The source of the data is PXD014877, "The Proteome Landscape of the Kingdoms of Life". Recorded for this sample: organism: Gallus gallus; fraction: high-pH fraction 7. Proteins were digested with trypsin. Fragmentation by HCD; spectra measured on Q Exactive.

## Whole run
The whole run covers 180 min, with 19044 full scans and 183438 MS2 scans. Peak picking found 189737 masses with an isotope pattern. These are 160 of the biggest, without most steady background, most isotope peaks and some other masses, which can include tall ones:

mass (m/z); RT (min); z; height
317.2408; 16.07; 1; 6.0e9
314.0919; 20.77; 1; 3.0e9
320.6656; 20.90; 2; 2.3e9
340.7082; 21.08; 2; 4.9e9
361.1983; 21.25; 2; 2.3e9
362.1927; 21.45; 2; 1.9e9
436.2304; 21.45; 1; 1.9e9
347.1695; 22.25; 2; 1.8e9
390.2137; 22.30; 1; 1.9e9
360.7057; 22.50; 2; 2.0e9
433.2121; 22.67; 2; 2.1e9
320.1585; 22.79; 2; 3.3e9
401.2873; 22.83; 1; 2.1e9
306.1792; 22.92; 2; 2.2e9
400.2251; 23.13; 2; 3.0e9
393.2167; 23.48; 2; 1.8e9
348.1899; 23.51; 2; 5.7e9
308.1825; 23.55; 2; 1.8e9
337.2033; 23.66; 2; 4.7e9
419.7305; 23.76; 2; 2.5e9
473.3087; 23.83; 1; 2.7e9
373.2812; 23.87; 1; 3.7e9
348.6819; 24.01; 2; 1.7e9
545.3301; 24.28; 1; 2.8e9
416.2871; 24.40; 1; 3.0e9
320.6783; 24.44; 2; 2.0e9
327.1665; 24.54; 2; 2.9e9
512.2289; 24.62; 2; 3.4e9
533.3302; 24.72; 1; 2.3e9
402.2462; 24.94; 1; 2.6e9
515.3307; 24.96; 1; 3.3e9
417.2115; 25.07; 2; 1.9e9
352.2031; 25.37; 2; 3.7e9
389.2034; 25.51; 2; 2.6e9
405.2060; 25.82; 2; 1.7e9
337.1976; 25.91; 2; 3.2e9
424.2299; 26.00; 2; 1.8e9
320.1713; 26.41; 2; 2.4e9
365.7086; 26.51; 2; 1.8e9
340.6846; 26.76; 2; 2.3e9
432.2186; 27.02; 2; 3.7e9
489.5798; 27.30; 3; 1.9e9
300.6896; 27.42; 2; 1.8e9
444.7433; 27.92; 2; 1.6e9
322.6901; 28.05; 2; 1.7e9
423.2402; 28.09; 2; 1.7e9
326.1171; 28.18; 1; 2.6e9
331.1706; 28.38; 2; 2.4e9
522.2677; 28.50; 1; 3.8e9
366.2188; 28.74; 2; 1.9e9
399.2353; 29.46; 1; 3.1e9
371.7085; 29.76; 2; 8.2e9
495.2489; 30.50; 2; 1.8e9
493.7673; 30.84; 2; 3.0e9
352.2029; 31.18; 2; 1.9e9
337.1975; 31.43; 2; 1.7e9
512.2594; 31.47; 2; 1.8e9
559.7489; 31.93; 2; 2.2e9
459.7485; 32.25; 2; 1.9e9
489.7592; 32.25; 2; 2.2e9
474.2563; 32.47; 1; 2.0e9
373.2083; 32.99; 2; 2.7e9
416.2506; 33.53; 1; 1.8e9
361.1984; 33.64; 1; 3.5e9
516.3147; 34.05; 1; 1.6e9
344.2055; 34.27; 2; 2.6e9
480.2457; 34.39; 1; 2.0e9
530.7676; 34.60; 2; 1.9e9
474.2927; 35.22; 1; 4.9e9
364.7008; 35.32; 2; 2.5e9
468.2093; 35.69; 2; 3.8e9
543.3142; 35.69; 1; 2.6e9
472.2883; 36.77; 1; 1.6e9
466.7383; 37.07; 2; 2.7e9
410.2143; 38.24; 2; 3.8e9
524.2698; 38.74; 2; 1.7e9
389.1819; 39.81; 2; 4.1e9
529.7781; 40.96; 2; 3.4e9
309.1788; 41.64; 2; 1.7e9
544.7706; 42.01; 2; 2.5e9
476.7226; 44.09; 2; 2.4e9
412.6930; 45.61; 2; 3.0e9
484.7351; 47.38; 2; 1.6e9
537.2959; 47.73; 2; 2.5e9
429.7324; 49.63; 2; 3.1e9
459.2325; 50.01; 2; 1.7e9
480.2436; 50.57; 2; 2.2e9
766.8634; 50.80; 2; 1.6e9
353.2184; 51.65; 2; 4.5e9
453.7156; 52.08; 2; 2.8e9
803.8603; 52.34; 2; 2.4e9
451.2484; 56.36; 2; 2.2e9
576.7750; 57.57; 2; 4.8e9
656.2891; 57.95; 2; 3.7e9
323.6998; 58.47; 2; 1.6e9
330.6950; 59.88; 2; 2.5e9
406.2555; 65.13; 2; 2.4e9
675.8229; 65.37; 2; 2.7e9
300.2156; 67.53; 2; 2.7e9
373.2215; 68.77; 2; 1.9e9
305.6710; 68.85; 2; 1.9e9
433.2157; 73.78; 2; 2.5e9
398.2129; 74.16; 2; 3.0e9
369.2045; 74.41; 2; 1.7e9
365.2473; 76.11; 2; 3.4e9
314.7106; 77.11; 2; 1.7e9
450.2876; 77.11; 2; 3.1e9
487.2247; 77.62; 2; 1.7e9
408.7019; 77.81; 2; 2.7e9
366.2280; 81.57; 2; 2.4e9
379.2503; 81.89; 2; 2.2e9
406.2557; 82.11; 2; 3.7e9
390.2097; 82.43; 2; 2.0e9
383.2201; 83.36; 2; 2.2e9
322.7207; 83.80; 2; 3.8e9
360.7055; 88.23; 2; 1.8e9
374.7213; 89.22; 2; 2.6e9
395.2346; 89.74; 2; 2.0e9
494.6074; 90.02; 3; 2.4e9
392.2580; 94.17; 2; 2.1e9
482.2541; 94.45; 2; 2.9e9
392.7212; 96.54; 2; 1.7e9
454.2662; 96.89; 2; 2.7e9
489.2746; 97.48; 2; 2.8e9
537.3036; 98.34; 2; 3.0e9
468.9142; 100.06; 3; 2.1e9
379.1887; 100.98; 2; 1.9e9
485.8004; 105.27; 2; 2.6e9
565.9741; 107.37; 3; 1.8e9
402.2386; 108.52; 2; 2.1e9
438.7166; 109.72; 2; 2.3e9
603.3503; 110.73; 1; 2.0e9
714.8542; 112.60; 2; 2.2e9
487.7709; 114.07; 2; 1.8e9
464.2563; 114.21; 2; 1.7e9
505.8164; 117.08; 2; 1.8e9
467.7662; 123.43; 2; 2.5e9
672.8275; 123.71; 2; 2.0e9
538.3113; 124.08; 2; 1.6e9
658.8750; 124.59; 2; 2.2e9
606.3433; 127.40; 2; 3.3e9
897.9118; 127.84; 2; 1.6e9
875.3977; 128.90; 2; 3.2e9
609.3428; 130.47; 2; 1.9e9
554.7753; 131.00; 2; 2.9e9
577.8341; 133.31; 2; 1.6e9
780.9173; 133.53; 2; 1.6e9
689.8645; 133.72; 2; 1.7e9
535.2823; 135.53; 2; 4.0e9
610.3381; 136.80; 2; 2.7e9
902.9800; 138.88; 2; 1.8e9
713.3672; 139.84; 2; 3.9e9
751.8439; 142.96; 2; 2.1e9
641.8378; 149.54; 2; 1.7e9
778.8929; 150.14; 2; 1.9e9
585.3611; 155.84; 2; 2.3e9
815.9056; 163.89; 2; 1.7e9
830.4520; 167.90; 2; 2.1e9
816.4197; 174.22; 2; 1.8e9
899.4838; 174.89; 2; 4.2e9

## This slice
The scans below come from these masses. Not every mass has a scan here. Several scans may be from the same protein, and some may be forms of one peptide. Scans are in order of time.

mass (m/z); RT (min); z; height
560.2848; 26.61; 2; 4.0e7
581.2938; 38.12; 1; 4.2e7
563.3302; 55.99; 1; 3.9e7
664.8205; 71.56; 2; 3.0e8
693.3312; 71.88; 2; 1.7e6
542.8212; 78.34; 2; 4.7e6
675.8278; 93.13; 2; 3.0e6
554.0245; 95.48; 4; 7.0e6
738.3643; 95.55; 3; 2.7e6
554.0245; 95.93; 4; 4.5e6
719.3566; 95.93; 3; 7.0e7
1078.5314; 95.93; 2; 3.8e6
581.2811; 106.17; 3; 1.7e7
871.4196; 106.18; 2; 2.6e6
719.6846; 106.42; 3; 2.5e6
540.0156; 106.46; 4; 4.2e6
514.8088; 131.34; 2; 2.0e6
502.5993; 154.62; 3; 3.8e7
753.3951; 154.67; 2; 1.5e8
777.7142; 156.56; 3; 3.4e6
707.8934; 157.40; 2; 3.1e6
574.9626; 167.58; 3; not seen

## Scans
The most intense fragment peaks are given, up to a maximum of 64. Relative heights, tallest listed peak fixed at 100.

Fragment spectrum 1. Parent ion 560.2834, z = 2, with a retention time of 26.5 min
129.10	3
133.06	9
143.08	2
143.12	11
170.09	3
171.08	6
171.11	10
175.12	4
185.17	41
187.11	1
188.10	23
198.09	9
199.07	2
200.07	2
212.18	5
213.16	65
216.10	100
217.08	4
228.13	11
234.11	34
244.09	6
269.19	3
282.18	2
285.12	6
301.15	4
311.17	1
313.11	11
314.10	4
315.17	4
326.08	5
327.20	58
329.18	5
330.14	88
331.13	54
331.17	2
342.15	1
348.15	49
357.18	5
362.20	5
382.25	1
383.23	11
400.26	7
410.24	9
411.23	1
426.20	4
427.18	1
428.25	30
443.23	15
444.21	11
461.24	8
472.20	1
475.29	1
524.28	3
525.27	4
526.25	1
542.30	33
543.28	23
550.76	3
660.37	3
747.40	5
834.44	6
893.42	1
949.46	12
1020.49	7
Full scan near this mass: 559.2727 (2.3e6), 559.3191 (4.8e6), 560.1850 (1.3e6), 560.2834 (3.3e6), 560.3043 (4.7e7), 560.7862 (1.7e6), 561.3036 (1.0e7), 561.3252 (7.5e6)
Peptide: VADSSGQITNK
Conf.: 0.90
Lower-ranked matches: none found
Identified fragments: {"129.10": "y1-H2O", "143.12": "a2", "171.11": "b2", "362.20": "y3", "475.29": "y4", "660.37": "y6", "747.40": "y7", "834.44": "y8", "949.46": "y9", "1020.49": "y10"}

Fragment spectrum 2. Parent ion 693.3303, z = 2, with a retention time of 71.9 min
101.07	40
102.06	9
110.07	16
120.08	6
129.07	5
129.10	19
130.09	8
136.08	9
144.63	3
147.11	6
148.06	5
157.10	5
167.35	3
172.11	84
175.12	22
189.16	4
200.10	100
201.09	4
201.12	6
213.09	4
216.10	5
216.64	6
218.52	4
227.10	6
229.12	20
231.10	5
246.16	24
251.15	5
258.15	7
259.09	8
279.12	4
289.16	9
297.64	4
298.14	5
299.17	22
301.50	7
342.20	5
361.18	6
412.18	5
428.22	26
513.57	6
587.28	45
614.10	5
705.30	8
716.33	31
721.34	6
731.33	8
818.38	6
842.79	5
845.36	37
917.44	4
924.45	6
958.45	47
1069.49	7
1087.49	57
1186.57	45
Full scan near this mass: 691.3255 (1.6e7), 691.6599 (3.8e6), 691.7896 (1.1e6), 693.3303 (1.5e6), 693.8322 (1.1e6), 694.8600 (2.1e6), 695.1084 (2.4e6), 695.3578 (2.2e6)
Peptide: [Carbamidomethyl]-AAVELEEPEDAR
Conf.: 0.80
Lower-ranked matches: none found
Identified fragments: {"101.07": "a1", "102.06": "immonium E", "129.07": "b1", "172.11": "a2", "175.12": "y1", "200.10": "b2", "201.12": "internal VE-CO", "227.10": "internal EP", "229.12": "internal VE", "231.10": "internal EE-CO", "246.16": "y2", "259.09": "internal EE", "299.17": "b3", "342.20": "internal VEL", "361.18": "y3", "428.22": "b4", "587.28": "y5", "716.33": "y6", "845.36": "y7", "958.45": "y8", "1069.49": "y9-H2O", "1087.49": "y9", "1186.57": "y10"}

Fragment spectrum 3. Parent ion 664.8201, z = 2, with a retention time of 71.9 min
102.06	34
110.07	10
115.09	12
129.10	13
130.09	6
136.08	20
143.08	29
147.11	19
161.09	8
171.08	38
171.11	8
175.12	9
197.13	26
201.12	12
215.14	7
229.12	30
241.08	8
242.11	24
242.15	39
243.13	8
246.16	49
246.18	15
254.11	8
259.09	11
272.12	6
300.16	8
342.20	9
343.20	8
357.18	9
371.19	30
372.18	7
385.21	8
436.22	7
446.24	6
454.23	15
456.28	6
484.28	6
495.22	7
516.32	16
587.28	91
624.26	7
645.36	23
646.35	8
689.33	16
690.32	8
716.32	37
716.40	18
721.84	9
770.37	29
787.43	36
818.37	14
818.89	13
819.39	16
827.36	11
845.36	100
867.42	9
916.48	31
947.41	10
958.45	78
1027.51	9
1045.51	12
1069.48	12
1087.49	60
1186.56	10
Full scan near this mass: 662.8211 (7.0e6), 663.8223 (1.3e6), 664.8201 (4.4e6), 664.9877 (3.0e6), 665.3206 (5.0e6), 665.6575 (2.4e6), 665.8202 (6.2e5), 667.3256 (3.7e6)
Peptide: AAVELEEPEDAR
Conf.: 0.99
Lower-ranked matches: none found
Identified fragments: {"102.06": "immonium E", "115.09": "a2", "143.08": "b2", "171.11": "internal AV", "175.12": "y1", "201.12": "internal VE-CO", "215.14": "internal EL-CO", "229.12": "internal VE", "241.08": "internal EE-H2O", "242.15": "b3", "243.13": "internal EL", "246.16": "y2", "259.09": "internal EE", "300.16": "internal AVE", "342.20": "internal VEL", "343.20": "a4", "371.19": "b4", "456.28": "a5", "484.28": "b5", "587.28": "y5", "716.32": "y6", "827.36": "y7-H2O", "845.36": "y7", "958.45": "y8", "1069.48": "y9-H2O", "1087.49": "y9", "1186.56": "y10"}
Probably co-isolated: TSAPPPPGNEEEAAENGVVK (3+), giving y1 147.11, y2 246.18, b4 357.18, b5 454.23, y5 516.32, y6 645.36, y7 716.40, y8 787.43, y9 916.48

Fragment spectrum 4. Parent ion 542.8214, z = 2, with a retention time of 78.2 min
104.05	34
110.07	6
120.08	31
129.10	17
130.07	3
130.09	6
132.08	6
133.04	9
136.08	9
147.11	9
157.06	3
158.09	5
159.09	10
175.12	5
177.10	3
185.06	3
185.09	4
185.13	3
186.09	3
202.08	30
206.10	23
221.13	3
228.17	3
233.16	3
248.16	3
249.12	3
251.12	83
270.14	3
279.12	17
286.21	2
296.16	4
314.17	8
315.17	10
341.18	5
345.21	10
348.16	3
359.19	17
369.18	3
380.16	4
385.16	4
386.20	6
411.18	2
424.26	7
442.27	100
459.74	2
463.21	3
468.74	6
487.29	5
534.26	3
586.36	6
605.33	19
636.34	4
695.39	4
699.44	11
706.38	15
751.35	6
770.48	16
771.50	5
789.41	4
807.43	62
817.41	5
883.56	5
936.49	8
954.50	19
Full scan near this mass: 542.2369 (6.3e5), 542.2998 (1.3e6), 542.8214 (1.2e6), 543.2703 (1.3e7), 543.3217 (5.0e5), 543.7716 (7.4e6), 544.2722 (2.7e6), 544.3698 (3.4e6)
Peptide: SNLALVKPDK
Conf.: 0.99
Lower-ranked matches: none found
Identified fragments: {"129.10": "y1-H2O", "130.09": "y1-NH3", "147.11": "y1", "185.06": "b2-NH3", "202.08": "b2", "315.17": "b3", "341.18": "y3-H2O", "359.19": "y3", "369.18": "b4-NH3", "386.20": "b4", "487.29": "y4", "586.36": "y5", "699.44": "y6", "770.48": "y7", "883.56": "y8"}

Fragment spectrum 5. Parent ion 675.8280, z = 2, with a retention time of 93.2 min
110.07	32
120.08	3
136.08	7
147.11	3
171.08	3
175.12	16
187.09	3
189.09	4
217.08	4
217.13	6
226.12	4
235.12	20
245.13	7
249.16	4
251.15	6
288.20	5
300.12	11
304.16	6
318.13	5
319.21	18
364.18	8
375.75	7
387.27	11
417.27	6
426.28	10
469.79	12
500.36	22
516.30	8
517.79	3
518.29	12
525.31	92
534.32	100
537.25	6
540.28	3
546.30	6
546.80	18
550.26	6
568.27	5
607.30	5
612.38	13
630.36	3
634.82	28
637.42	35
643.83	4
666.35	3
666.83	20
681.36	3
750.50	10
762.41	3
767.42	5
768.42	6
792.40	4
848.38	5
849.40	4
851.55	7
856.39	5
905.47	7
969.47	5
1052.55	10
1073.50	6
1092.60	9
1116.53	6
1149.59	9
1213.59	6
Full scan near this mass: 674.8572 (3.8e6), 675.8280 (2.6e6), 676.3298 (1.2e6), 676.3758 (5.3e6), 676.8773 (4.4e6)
Peptide: HPFILM[Oxidation]YEER
Conf.: 0.99
Lower-ranked matches: none found
Identified fragments: {"110.07": "immonium H", "120.08": "immonium F", "136.08": "immonium Y", "175.12": "y1", "235.12": "b2", "304.16": "y2", "364.18": "b3-H2O", "550.26": "y8-NH3++", "607.30": "y9++", "643.83": "prec-CH4SO++", "666.83": "prec-H2O++", "856.39": "y6", "905.47": "y7-CH4SO", "969.47": "y7", "1052.55": "y8-CH4SO", "1116.53": "y8", "1149.59": "y9-CH4SO", "1213.59": "y9"}

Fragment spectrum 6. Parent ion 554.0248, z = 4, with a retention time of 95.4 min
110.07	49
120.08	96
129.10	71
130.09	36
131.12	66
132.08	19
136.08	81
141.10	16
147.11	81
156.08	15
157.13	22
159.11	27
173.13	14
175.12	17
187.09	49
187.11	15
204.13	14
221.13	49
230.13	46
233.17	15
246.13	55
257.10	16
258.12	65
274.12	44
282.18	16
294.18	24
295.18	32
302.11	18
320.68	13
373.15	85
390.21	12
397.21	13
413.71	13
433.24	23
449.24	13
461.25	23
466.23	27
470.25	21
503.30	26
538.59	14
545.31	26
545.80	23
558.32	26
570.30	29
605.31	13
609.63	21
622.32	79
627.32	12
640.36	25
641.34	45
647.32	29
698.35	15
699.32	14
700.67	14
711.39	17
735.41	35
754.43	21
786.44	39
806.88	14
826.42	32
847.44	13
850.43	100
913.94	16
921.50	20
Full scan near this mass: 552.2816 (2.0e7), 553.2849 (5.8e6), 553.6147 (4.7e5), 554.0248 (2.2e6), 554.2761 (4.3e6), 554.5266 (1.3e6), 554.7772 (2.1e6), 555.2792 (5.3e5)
Peptide: LC[Carbamidomethyl]LTLH[Carbamidomethyl]NNEGSYLAHTQGK
Conf.: 0.60
Lower-ranked matches: LC[Carbamidomethyl]LTLHNNE[Carbamidomethyl]GSYLAHTQGK 0.15
Identified fragments (first sequence): {"110.07": "immonium H", "129.10": "y1-H2O", "130.09": "y1-NH3", "136.08": "immonium Y", "147.11": "y1", "187.11": "y2-NH3", "204.13": "y2", "246.13": "a2", "274.12": "b2", "433.24": "y4", "570.30": "y5", "609.63": "y16+++", "641.34": "y6", "647.32": "y17+++", "700.67": "y18+++", "754.43": "y7", "806.88": "y14++", "913.94": "y16++"}

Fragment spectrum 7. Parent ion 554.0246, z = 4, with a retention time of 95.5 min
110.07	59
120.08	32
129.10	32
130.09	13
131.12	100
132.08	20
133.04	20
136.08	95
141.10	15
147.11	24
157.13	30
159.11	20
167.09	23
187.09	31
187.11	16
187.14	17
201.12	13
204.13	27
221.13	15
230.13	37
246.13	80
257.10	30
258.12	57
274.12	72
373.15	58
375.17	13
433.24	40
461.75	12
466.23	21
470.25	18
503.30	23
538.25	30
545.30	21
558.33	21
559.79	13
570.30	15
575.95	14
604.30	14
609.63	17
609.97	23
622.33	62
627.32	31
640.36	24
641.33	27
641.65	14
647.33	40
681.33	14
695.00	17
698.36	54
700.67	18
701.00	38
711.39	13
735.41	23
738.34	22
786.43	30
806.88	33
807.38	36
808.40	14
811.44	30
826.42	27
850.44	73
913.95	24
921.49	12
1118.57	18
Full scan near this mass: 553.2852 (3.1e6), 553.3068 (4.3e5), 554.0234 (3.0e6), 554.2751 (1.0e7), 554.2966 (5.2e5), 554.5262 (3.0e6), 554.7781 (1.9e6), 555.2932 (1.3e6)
Peptide: LC[Carbamidomethyl]LTLHNNEGSYLAH[Carbamidomethyl]TQGK
Conf.: 0.75
Lower-ranked matches: none found
Identified fragments: {"110.07": "immonium H", "129.10": "y1-H2O", "130.09": "y1-NH3", "133.04": "immonium C(cam)", "136.08": "immonium Y", "147.11": "y1", "187.11": "y2-NH3", "204.13": "y2", "246.13": "a2", "274.12": "b2", "375.17": "internal C[Carbamidomethyl]LT", "433.24": "y4", "470.25": "b4-H2O", "538.25": "y14+++", "559.79": "y10++", "575.95": "y15+++", "609.63": "y16+++", "609.97": "y16+++ iso1", "627.32": "y5", "647.33": "y17+++", "681.33": "y12++", "698.36": "y6", "700.67": "y18+++", "701.00": "y18+++ iso1", "738.34": "y13++", "806.88": "y14++", "807.38": "y14++ iso1", "811.44": "y7", "913.95": "y16++", "1118.57": "y10"}

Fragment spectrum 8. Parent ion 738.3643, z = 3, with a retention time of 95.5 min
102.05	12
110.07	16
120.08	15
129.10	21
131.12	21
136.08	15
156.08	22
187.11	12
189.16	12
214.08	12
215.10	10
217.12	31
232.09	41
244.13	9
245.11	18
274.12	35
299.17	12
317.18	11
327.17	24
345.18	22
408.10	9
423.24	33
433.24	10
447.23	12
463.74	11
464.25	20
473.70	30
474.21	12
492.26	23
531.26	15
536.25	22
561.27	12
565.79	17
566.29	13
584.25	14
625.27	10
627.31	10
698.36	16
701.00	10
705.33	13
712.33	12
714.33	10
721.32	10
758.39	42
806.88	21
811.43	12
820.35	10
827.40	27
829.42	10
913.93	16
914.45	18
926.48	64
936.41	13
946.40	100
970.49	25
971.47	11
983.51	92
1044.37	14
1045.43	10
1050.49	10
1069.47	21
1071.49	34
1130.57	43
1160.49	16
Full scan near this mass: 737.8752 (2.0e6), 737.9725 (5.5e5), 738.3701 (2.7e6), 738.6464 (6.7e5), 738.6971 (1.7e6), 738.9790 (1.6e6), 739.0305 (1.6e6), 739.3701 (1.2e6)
Peptide: LC[Carbamidomethyl]LTLHNNEGSYLAH[Carbamidomethyl]TQGK
Conf.: 0.40
Lower-ranked matches: none found
Identified fragments: {"102.05": "immonium E", "110.07": "immonium H", "129.10": "y1-H2O", "136.08": "immonium Y", "187.11": "y2-NH3", "217.12": "y4++", "274.12": "b2", "433.24": "y4", "627.31": "y5", "698.36": "y6", "806.88": "y14++", "811.43": "y7", "913.93": "y16++", "970.49": "y17++", "1050.49": "y18++"}

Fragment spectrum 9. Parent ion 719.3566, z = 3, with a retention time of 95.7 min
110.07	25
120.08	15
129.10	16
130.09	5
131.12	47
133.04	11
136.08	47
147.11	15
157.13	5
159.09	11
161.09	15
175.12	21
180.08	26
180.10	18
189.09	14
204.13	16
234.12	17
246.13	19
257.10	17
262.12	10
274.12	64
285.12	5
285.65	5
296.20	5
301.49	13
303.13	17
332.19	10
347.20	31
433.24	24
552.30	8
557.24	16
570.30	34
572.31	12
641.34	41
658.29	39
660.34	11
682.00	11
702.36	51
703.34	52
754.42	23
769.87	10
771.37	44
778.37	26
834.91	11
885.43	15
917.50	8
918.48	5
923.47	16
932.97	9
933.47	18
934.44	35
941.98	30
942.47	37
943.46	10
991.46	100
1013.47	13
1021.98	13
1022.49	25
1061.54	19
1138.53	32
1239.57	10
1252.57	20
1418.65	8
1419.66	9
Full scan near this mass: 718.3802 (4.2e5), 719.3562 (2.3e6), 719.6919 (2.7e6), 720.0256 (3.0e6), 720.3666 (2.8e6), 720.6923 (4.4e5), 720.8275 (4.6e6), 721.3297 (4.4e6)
Peptide: LC[Carbamidomethyl]LTLHNNEGSYLAHTQGK
Conf.: 0.99
Lower-ranked matches: none found
Identified fragments: {"110.07": "immonium H", "129.10": "y1-H2O", "130.09": "y1-NH3", "133.04": "immonium C(cam)", "136.08": "immonium Y", "147.11": "y1", "204.13": "y2", "246.13": "a2", "274.12": "b2", "285.65": "y5++", "332.19": "y3", "433.24": "y4", "552.30": "y5-H2O", "570.30": "y5", "641.34": "y6", "754.42": "y7", "778.37": "y14++", "834.91": "y15++", "885.43": "y16++", "932.97": "y17-H2O++", "933.47": "y17-NH3++", "941.98": "y17++", "942.47": "y17++ iso1", "1013.47": "y18-NH3++", "1021.98": "y18++", "1061.54": "y10", "1239.57": "b11"}

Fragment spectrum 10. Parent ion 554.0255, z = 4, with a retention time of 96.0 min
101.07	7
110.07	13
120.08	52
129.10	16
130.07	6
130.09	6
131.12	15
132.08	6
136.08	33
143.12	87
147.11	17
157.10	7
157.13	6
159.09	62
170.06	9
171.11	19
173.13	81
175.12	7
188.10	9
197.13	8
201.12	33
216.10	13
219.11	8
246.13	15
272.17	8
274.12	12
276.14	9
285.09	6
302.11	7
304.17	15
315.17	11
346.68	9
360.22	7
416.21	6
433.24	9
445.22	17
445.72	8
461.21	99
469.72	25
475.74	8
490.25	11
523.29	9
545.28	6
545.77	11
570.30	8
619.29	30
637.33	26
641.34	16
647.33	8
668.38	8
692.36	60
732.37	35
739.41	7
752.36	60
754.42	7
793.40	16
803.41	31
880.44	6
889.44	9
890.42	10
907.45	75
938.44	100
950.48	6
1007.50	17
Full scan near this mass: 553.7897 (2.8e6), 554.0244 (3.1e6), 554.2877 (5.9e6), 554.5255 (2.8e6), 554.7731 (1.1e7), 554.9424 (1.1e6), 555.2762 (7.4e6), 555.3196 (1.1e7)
Peptide: [Carbamidomethyl]-LC[Carbamidomethyl]LTLHNNEGSYLAHTQGK
Conf.: 0.20
Lower-ranked matches: LC[Carbamidomethyl]LTLH[Carbamidomethyl]NNEGSYLAHTQGK 0.15
Identified fragments (first sequence): {"101.07": "immonium Q", "110.07": "immonium H", "129.10": "y1-H2O", "130.09": "y1-NH3", "136.08": "immonium Y", "143.12": "a1", "147.11": "y1", "171.11": "b1", "315.17": "y3-NH3", "416.21": "y4-NH3", "433.24": "y4", "545.28": "b4", "570.30": "y5", "641.34": "y6", "754.42": "y7"}

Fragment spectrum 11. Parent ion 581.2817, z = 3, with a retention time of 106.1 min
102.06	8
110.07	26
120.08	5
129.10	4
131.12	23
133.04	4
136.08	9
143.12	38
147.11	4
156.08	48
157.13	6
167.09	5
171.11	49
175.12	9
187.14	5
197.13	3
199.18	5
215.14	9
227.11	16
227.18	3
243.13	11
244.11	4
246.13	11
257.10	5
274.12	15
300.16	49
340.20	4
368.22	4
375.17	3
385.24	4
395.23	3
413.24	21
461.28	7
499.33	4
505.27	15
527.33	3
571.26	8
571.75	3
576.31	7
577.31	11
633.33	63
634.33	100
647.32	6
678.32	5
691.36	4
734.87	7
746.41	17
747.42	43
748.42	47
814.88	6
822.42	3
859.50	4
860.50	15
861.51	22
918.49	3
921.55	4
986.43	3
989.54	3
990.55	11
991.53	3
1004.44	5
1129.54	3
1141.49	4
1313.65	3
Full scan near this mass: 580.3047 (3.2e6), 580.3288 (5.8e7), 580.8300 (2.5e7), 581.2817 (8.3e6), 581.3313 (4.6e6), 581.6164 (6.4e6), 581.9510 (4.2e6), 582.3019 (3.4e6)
Relative to scan 9, this peptide measures about 414.22 Da lighter. Recurring here: scan 9's b2. Shifted by that mass, divided by the ion's charge: that scan's y5 to 156.08 (y1 here), y6 to 227.11 (y2 here), y7 to 340.20 (y3 here), y10 to 647.32 (y6 here), y14++ to 571.26 (y10++ here).
Peptide: LC[Carbamidomethyl]LTLHNNEGSYLAH
Conf.: 0.99
Lower-ranked matches: none found
Identified fragments: {"102.06": "immonium E", "110.07": "immonium H", "133.04": "immonium C(cam)", "136.08": "immonium Y", "156.08": "y1", "227.11": "y2", "246.13": "a2", "274.12": "b2", "340.20": "y3", "375.17": "internal C[Carbamidomethyl]LT", "571.26": "y10++", "647.32": "y6", "678.32": "y12++", "734.87": "y13++", "814.88": "y14++", "986.43": "y9-H2O", "1004.44": "y9", "1141.49": "y10"}

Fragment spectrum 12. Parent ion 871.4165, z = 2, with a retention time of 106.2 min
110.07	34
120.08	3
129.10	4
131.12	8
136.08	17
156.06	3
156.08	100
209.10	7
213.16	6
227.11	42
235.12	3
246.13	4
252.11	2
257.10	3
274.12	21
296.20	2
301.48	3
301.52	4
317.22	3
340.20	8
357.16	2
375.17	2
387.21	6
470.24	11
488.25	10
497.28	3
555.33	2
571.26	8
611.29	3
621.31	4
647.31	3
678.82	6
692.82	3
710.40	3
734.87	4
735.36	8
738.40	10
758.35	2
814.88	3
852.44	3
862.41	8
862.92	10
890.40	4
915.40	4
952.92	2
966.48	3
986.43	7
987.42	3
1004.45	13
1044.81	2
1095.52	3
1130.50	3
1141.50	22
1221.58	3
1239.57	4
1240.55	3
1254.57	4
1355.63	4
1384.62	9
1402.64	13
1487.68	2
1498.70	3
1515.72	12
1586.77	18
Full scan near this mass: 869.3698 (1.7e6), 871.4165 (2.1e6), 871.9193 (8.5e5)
Same neutral mass as scan 11, at another charge and at about the same time. The peaks in common include that scan's y2, y3, y6, y9, y10, y10++, y13++ and y14++.
Peptide: LC[Carbamidomethyl]LTLHNNEGSYLAH
Conf.: 0.99
Lower-ranked matches: none found
Identified fragments: {"110.07": "immonium H", "136.08": "immonium Y", "156.08": "y1", "209.10": "y2-H2O", "227.11": "y2", "246.13": "a2", "252.11": "internal HN", "274.12": "b2", "340.20": "y3", "357.16": "internal C[Carbamidomethyl]LT-H2O", "375.17": "internal C[Carbamidomethyl]LT", "387.21": "b3", "470.24": "b4-H2O", "488.25": "b4", "571.26": "y10++", "611.29": "b11-H2O++", "647.31": "y6", "692.82": "b12-H2O++", "710.40": "a6", "734.87": "y13++", "738.40": "b6", "758.35": "y7-H2O", "814.88": "y14++", "852.44": "b7", "862.41": "prec-H2O++", "862.92": "prec-NH3++", "890.40": "y8", "966.48": "b8", "986.43": "y9-H2O", "987.42": "y9-NH3", "1004.45": "y9", "1095.52": "b9", "1141.50": "y10", "1221.58": "b11-H2O", "1239.57": "b11", "1355.63": "y12", "1384.62": "b12-H2O", "1402.64": "b12", "1498.70": "b13-NH3", "1515.72": "b13", "1586.77": "b14"}

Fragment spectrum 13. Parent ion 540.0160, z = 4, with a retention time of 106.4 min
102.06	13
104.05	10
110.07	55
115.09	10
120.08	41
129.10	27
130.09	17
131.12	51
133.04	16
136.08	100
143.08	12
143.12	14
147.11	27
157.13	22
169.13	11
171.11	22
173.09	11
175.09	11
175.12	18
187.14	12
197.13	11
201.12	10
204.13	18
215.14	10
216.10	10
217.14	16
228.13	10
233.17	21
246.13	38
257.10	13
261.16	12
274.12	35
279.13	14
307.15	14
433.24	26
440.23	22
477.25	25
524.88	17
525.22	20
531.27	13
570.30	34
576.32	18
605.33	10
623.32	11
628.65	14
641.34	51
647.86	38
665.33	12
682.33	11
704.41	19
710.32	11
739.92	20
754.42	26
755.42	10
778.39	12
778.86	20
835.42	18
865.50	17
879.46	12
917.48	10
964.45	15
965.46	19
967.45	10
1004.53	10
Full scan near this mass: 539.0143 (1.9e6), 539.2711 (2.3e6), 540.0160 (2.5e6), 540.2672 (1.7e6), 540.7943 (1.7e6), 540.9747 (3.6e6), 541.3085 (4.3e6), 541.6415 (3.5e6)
Peptide: LC[Carbamidomethyl]LTLHNN[Deamidated]EGSYLAHTQGK
Conf.: 0.50
Lower-ranked matches: LC[Carbamidomethyl]LTLHN[Deamidated]NEGSYLAHTQGK 0.50
Identified fragments (first sequence): {"102.06": "immonium E", "110.07": "immonium H", "129.10": "y1-H2O", "130.09": "y1-NH3", "133.04": "immonium C(cam)", "136.08": "immonium Y", "147.11": "y1", "187.14": "internal LT-CO", "197.13": "internal LT-H2O", "204.13": "y2", "215.14": "internal LT", "246.13": "a2", "274.12": "b2", "433.24": "y4", "531.27": "y10++", "570.30": "y5", "623.32": "y6-H2O", "628.65": "y17+++", "641.34": "y6", "710.32": "y13++", "754.42": "y7", "778.86": "y14++", "835.42": "b7-NH3", "917.48": "y8", "1004.53": "y9"}

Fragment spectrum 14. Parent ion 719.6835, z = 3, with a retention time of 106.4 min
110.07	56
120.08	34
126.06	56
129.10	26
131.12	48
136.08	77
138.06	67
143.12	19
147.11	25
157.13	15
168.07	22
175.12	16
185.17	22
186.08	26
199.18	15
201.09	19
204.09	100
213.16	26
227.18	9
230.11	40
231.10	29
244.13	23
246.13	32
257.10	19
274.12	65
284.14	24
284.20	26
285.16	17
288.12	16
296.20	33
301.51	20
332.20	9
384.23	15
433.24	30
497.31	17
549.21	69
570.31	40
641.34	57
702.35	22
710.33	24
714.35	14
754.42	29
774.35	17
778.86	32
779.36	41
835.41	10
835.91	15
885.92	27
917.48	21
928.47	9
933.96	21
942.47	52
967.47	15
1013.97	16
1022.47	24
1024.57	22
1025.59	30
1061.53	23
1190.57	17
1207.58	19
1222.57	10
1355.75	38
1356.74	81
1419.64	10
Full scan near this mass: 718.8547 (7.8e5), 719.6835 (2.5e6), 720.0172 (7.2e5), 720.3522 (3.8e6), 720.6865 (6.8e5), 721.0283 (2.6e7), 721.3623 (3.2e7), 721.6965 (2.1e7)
Against scan 9, the neutral mass is about 0.98 Da heavier. Recurring here: that scan's b2, y1, y3, y4, y5, y6, y7 and y10. Moved by the same mass, divided by the ion's charge: scan 9's y14++ to 778.86, y15++ to 835.41, y16++ to 885.92, y17++ to 942.47, y18++ to 1022.47.
Peptide: LC[Carbamidomethyl]LTLHNN[Deamidated]EGSYLAHTQGK
Conf.: 0.60
Lower-ranked matches: LC[Carbamidomethyl]LTLHN[Deamidated]NEGSYLAHTQGK 0.35
Identified fragments (first sequence): {"110.07": "immonium H", "129.10": "y1-H2O", "136.08": "immonium Y", "147.11": "y1", "246.13": "a2", "274.12": "b2", "332.20": "y3", "433.24": "y4", "570.31": "y5", "641.34": "y6", "710.33": "y13++", "754.42": "y7", "778.86": "y14++", "779.36": "y14++ iso1", "835.41": "y15++", "835.91": "y15++ iso1", "885.92": "y16++", "917.48": "y8", "933.96": "y17-NH3++", "942.47": "y17++", "967.47": "b8", "1013.97": "y18-NH3++", "1022.47": "y18++", "1061.53": "y10", "1190.57": "y11", "1222.57": "b11-H2O", "1419.64": "y13"}

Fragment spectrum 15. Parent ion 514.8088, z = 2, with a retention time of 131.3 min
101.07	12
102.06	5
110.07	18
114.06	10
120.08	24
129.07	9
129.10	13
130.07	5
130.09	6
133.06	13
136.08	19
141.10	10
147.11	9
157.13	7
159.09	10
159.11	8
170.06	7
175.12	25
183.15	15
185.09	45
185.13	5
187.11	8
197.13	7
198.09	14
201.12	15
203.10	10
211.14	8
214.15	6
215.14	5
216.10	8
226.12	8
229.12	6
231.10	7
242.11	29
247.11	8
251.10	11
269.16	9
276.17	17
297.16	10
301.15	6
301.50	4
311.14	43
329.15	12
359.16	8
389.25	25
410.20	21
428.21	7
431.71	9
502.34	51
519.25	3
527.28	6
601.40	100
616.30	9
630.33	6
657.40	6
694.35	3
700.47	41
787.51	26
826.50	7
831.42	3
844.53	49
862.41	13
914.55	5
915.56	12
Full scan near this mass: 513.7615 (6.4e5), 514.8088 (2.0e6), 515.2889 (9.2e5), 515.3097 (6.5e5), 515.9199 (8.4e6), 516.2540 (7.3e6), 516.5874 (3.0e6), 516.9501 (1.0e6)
Peptide: [Acetyl]-AAGSVVLLTR
Conf.: 0.99
Lower-ranked matches: none found
Identified fragments: {"101.07": "internal AG-CO", "114.06": "b1", "129.07": "internal AG", "159.11": "internal SV-CO", "175.12": "y1", "185.09": "b2", "187.11": "internal SV", "197.13": "internal LT-H2O", "198.09": "internal AGS-H2O", "215.14": "internal LT", "216.10": "internal AGS", "242.11": "b3", "276.17": "y2", "301.15": "a4", "311.14": "b4-H2O", "329.15": "b4", "389.25": "y3", "410.20": "b5-H2O", "428.21": "b5", "502.34": "y4", "527.28": "b6", "601.40": "y5", "700.47": "y6", "787.51": "y7", "844.53": "y8", "915.56": "y9"}

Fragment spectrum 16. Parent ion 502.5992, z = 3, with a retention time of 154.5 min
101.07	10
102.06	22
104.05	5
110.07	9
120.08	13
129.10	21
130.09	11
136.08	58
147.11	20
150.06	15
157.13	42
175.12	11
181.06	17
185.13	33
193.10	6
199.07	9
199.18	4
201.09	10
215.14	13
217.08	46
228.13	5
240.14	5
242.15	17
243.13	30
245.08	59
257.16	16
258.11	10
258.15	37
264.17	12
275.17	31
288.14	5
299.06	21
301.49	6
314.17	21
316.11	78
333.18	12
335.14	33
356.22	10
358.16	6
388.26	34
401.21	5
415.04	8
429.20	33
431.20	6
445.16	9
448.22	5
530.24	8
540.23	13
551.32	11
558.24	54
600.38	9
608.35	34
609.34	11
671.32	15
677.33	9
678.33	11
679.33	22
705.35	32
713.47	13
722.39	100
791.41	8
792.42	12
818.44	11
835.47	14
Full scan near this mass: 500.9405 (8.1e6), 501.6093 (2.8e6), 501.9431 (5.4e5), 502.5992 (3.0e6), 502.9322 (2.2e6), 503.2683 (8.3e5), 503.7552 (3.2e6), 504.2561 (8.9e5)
Peptide: DEALELINGYIQK
Conf.: 0.99
Lower-ranked matches: none found
Identified fragments: {"101.07": "immonium Q", "102.06": "immonium E", "129.10": "y1-H2O", "130.09": "y1-NH3", "136.08": "immonium Y", "147.11": "y1", "157.13": "internal AL-CO", "185.13": "internal AL", "201.09": "internal EA", "215.14": "internal LE-CO", "217.08": "a2", "228.13": "internal IN", "242.15": "internal IQ", "243.13": "internal LE", "245.08": "b2", "257.16": "y2-H2O", "258.15": "y2-NH3", "275.17": "y2", "314.17": "internal EAL", "316.11": "b3", "335.14": "internal NGY", "356.22": "internal LEL", "388.26": "y3", "429.20": "b4", "448.22": "internal INGY", "540.23": "b5-H2O", "551.32": "y4", "558.24": "b5", "608.35": "y5", "671.32": "b6", "705.35": "y6-NH3", "722.39": "y6", "818.44": "y7-NH3", "835.47": "y7"}

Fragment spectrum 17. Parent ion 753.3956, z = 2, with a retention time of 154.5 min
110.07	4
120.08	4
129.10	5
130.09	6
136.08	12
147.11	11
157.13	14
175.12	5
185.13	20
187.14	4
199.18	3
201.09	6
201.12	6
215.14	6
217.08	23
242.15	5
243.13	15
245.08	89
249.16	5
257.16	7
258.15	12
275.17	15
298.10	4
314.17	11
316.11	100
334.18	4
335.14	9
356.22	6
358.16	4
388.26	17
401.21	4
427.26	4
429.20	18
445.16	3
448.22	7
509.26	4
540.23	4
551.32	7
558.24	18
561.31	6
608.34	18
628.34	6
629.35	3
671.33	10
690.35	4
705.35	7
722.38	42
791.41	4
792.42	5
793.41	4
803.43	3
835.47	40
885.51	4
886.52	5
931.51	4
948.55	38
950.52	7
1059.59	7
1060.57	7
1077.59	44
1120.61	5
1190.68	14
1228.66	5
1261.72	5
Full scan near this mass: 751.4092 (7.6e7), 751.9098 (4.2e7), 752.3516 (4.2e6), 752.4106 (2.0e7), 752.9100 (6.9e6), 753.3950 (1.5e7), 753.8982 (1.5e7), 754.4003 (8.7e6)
Same neutral mass as scan 16, in a different charge state and at about the same time. Recurring here: scan 16's b6, y1, y2, y3, y4, y5, y6 and y7.
Peptide: DEALELINGYIQK
Conf.: 0.99
Lower-ranked matches: none found
Identified fragments: {"129.10": "y1-H2O", "130.09": "y1-NH3", "136.08": "immonium Y", "147.11": "y1", "157.13": "internal AL-CO", "185.13": "internal AL", "201.09": "internal EA", "215.14": "internal LE-CO", "217.08": "a2", "242.15": "internal IQ", "243.13": "internal LE", "245.08": "b2", "257.16": "y2-H2O", "258.15": "y2-NH3", "275.17": "y2", "298.10": "b3-H2O", "314.17": "internal EAL", "316.11": "b3", "334.18": "internal GYI", "335.14": "internal NGY", "356.22": "internal LEL", "388.26": "y3", "401.21": "a4", "427.26": "internal ALEL", "429.20": "b4", "448.22": "internal INGY", "540.23": "b5-H2O", "551.32": "y4", "558.24": "b5", "608.34": "y5", "671.33": "b6", "705.35": "y6-NH3", "722.38": "y6", "835.47": "y7", "948.55": "y8", "1059.59": "y9-H2O", "1060.57": "y9-NH3", "1077.59": "y9", "1190.68": "y10", "1261.72": "y11"}

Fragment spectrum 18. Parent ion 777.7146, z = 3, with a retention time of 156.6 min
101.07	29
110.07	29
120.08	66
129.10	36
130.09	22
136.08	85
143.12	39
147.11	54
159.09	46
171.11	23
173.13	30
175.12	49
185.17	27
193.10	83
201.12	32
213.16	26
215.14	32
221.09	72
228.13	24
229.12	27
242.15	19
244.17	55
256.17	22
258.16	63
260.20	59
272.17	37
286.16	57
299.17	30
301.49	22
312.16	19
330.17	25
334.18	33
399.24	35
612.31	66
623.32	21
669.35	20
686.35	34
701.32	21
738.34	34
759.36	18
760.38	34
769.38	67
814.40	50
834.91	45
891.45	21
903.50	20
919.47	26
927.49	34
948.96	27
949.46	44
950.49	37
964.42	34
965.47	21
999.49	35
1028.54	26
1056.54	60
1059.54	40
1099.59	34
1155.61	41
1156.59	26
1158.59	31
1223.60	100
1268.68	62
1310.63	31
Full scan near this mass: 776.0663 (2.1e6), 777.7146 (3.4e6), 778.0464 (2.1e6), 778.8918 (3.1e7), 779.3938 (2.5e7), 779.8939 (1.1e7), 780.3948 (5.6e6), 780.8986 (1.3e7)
Peptide: GYLTDLNSMIPTH[Carbamidomethyl]GGDINDIK
Conf.: 0.30
Lower-ranked matches: none found
Identified fragments: {"110.07": "immonium H", "129.10": "y1-H2O", "130.09": "y1-NH3", "136.08": "immonium Y", "147.11": "y1", "193.10": "a2", "221.09": "b2", "260.20": "y2", "312.16": "internal LTD-H2O", "330.17": "internal LTD", "334.18": "b3", "612.31": "y11++", "759.36": "b7-H2O", "814.40": "y8-NH3", "834.91": "y15++", "891.45": "y16++", "948.96": "y17++", "949.46": "y17++ iso1", "999.49": "y18++", "1223.60": "y11"}

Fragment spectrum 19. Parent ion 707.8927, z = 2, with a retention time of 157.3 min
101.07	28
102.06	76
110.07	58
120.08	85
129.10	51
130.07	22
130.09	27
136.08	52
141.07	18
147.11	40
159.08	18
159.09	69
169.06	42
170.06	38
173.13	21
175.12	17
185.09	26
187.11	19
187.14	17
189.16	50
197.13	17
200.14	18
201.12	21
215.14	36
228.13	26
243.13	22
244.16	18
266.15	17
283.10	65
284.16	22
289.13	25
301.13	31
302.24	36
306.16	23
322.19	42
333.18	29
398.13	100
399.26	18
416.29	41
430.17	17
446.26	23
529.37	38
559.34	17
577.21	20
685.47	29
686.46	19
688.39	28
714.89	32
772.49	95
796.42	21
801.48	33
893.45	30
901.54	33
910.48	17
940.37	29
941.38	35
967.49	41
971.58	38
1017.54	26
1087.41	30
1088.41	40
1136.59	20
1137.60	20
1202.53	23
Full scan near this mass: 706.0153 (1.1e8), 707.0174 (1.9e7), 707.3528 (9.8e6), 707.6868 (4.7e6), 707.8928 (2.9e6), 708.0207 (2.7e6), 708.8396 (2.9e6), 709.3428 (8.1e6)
Peptide: VSEQGLIEILE[Carbamidomethyl]K
Conf.: 0.40
Lower-ranked matches: none found
Identified fragments: {"101.07": "immonium Q", "102.06": "immonium E", "129.10": "y1-H2O", "130.09": "y1-NH3", "147.11": "y1", "187.11": "b2", "333.18": "y2", "446.26": "y3", "559.34": "y4", "688.39": "y5", "801.48": "y6", "971.58": "y8"}

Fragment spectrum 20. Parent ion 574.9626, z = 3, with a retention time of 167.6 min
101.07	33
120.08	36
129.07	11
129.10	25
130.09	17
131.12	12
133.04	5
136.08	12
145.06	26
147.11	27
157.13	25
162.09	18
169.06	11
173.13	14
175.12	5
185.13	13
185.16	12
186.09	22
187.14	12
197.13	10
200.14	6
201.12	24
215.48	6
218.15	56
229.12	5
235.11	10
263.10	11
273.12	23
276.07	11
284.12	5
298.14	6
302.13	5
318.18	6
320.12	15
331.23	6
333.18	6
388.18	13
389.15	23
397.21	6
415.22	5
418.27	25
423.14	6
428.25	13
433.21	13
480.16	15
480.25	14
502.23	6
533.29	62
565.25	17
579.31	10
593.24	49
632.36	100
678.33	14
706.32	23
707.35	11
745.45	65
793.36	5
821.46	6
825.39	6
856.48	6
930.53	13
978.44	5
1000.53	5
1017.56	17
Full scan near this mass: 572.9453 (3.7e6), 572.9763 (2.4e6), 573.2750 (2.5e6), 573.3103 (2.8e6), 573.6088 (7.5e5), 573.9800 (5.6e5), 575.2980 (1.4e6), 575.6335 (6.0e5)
Peptide: LC[Carbamidomethyl]DFGISGQLVDSIAK
Conf.: 0.98
Lower-ranked matches: none found
Identified fragments: {"101.07": "immonium Q", "120.08": "immonium F", "129.10": "y1-H2O", "130.09": "y1-NH3", "133.04": "immonium C(cam)", "145.06": "internal SG", "147.11": "y1", "157.13": "internal IA-CO", "185.13": "internal IA", "186.09": "internal GQ", "200.14": "y2-H2O", "201.12": "y2-NH3", "218.15": "y2", "235.11": "internal DF-CO", "263.10": "internal DF", "273.12": "internal SGQ", "276.07": "internal C[Carbamidomethyl]D", "284.12": "internal VDS-H2O", "302.13": "internal VDS", "320.12": "internal DFG", "331.23": "y3", "389.15": "b3", "415.22": "internal LVDS", "418.27": "y4", "423.14": "internal C[Carbamidomethyl]DF", "428.25": "y8-H2O++", "433.21": "internal DFGI", "480.16": "internal C[Carbamidomethyl]DFG", "533.29": "y5", "565.25": "a5", "593.24": "b5", "632.36": "y6", "678.33": "a6", "706.32": "b6", "745.45": "y7", "793.36": "b7", "856.48": "y8-NH3", "930.53": "y9", "978.44": "b9", "1000.53": "y10-NH3", "1017.56": "y10"}

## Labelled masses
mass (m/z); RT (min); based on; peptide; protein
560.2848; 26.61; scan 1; VADSSGQITNK; COMMD6
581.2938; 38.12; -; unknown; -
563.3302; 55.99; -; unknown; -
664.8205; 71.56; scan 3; AAVELEEPEDAR; PRPF6
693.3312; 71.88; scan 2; [Carbamidomethyl]-AAVELEEPEDAR (uncertain); PRPF6, if the peptide is right
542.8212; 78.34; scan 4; SNLALVKPDK; PDCD5
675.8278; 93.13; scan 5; HPFILM[Oxidation]YEER; MAP2K4
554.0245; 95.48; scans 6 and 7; LC[Carbamidomethyl]LTLHNNEGSYLAH[Carbamidomethyl]TQGK (uncertain); SF3A2, if the peptide is right
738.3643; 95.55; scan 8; LC[Carbamidomethyl]LTLHNNEGSYLAH[Carbamidomethyl]TQGK (only a guess); SF3A2, if the peptide is right
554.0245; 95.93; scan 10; [Carbamidomethyl]-LC[Carbamidomethyl]LTLHNNEGSYLAHTQGK (only a guess); SF3A2, if the peptide is right
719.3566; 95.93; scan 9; LC[Carbamidomethyl]LTLHNNEGSYLAHTQGK; SF3A2
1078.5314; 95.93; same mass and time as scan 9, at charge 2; LC[Carbamidomethyl]LTLHNNEGSYLAHTQGK; SF3A2
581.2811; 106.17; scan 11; LC[Carbamidomethyl]LTLHNNEGSYLAH; SF3A2
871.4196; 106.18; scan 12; LC[Carbamidomethyl]LTLHNNEGSYLAH; SF3A2
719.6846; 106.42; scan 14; LC[Carbamidomethyl]LTLHNN[Deamidated]EGSYLAHTQGK (site uncertain); SF3A2
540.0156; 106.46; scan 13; LC[Carbamidomethyl]LTLHNN[Deamidated]EGSYLAHTQGK (site uncertain); SF3A2
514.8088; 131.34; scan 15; [Acetyl]-AAGSVVLLTR; COMMD6
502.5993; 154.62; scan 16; DEALELINGYIQK; PIN1
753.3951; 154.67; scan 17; DEALELINGYIQK; PIN1
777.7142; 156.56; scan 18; GYLTDLNSMIPTH[Carbamidomethyl]GGDINDIK (only a guess); PRPF6, if the peptide is right
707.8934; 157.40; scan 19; VSEQGLIEILE[Carbamidomethyl]K (only a guess); PDCD5, if the peptide is right
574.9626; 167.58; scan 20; LC[Carbamidomethyl]DFGISGQLVDSIAK; MAP2K4

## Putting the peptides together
- Scans 1 and 15: 2 peptides of COMM domain-containing protein 6 (COMMD6, A0A8V0X6G5). These scans cover residues 2-11 and 171-181 of its 203 residues.
- Scans 5 and 20: 2 peptides of Dual specificity mitogen-activated protein kinase kinase 4 (MAP2K4, P45985, Homo sapiens). These scans cover residues 245-260 and 364-373 of its 399 residues.
- Scans 9, 11, 12, 13 and 14: 2 peptides of Splicing factor 3A subunit 2 (SF3A2, Q15428, Homo sapiens). These scans cover residues 58-76 of its 464 residues. Scans 6, 7, 8 and 10 may belong here too.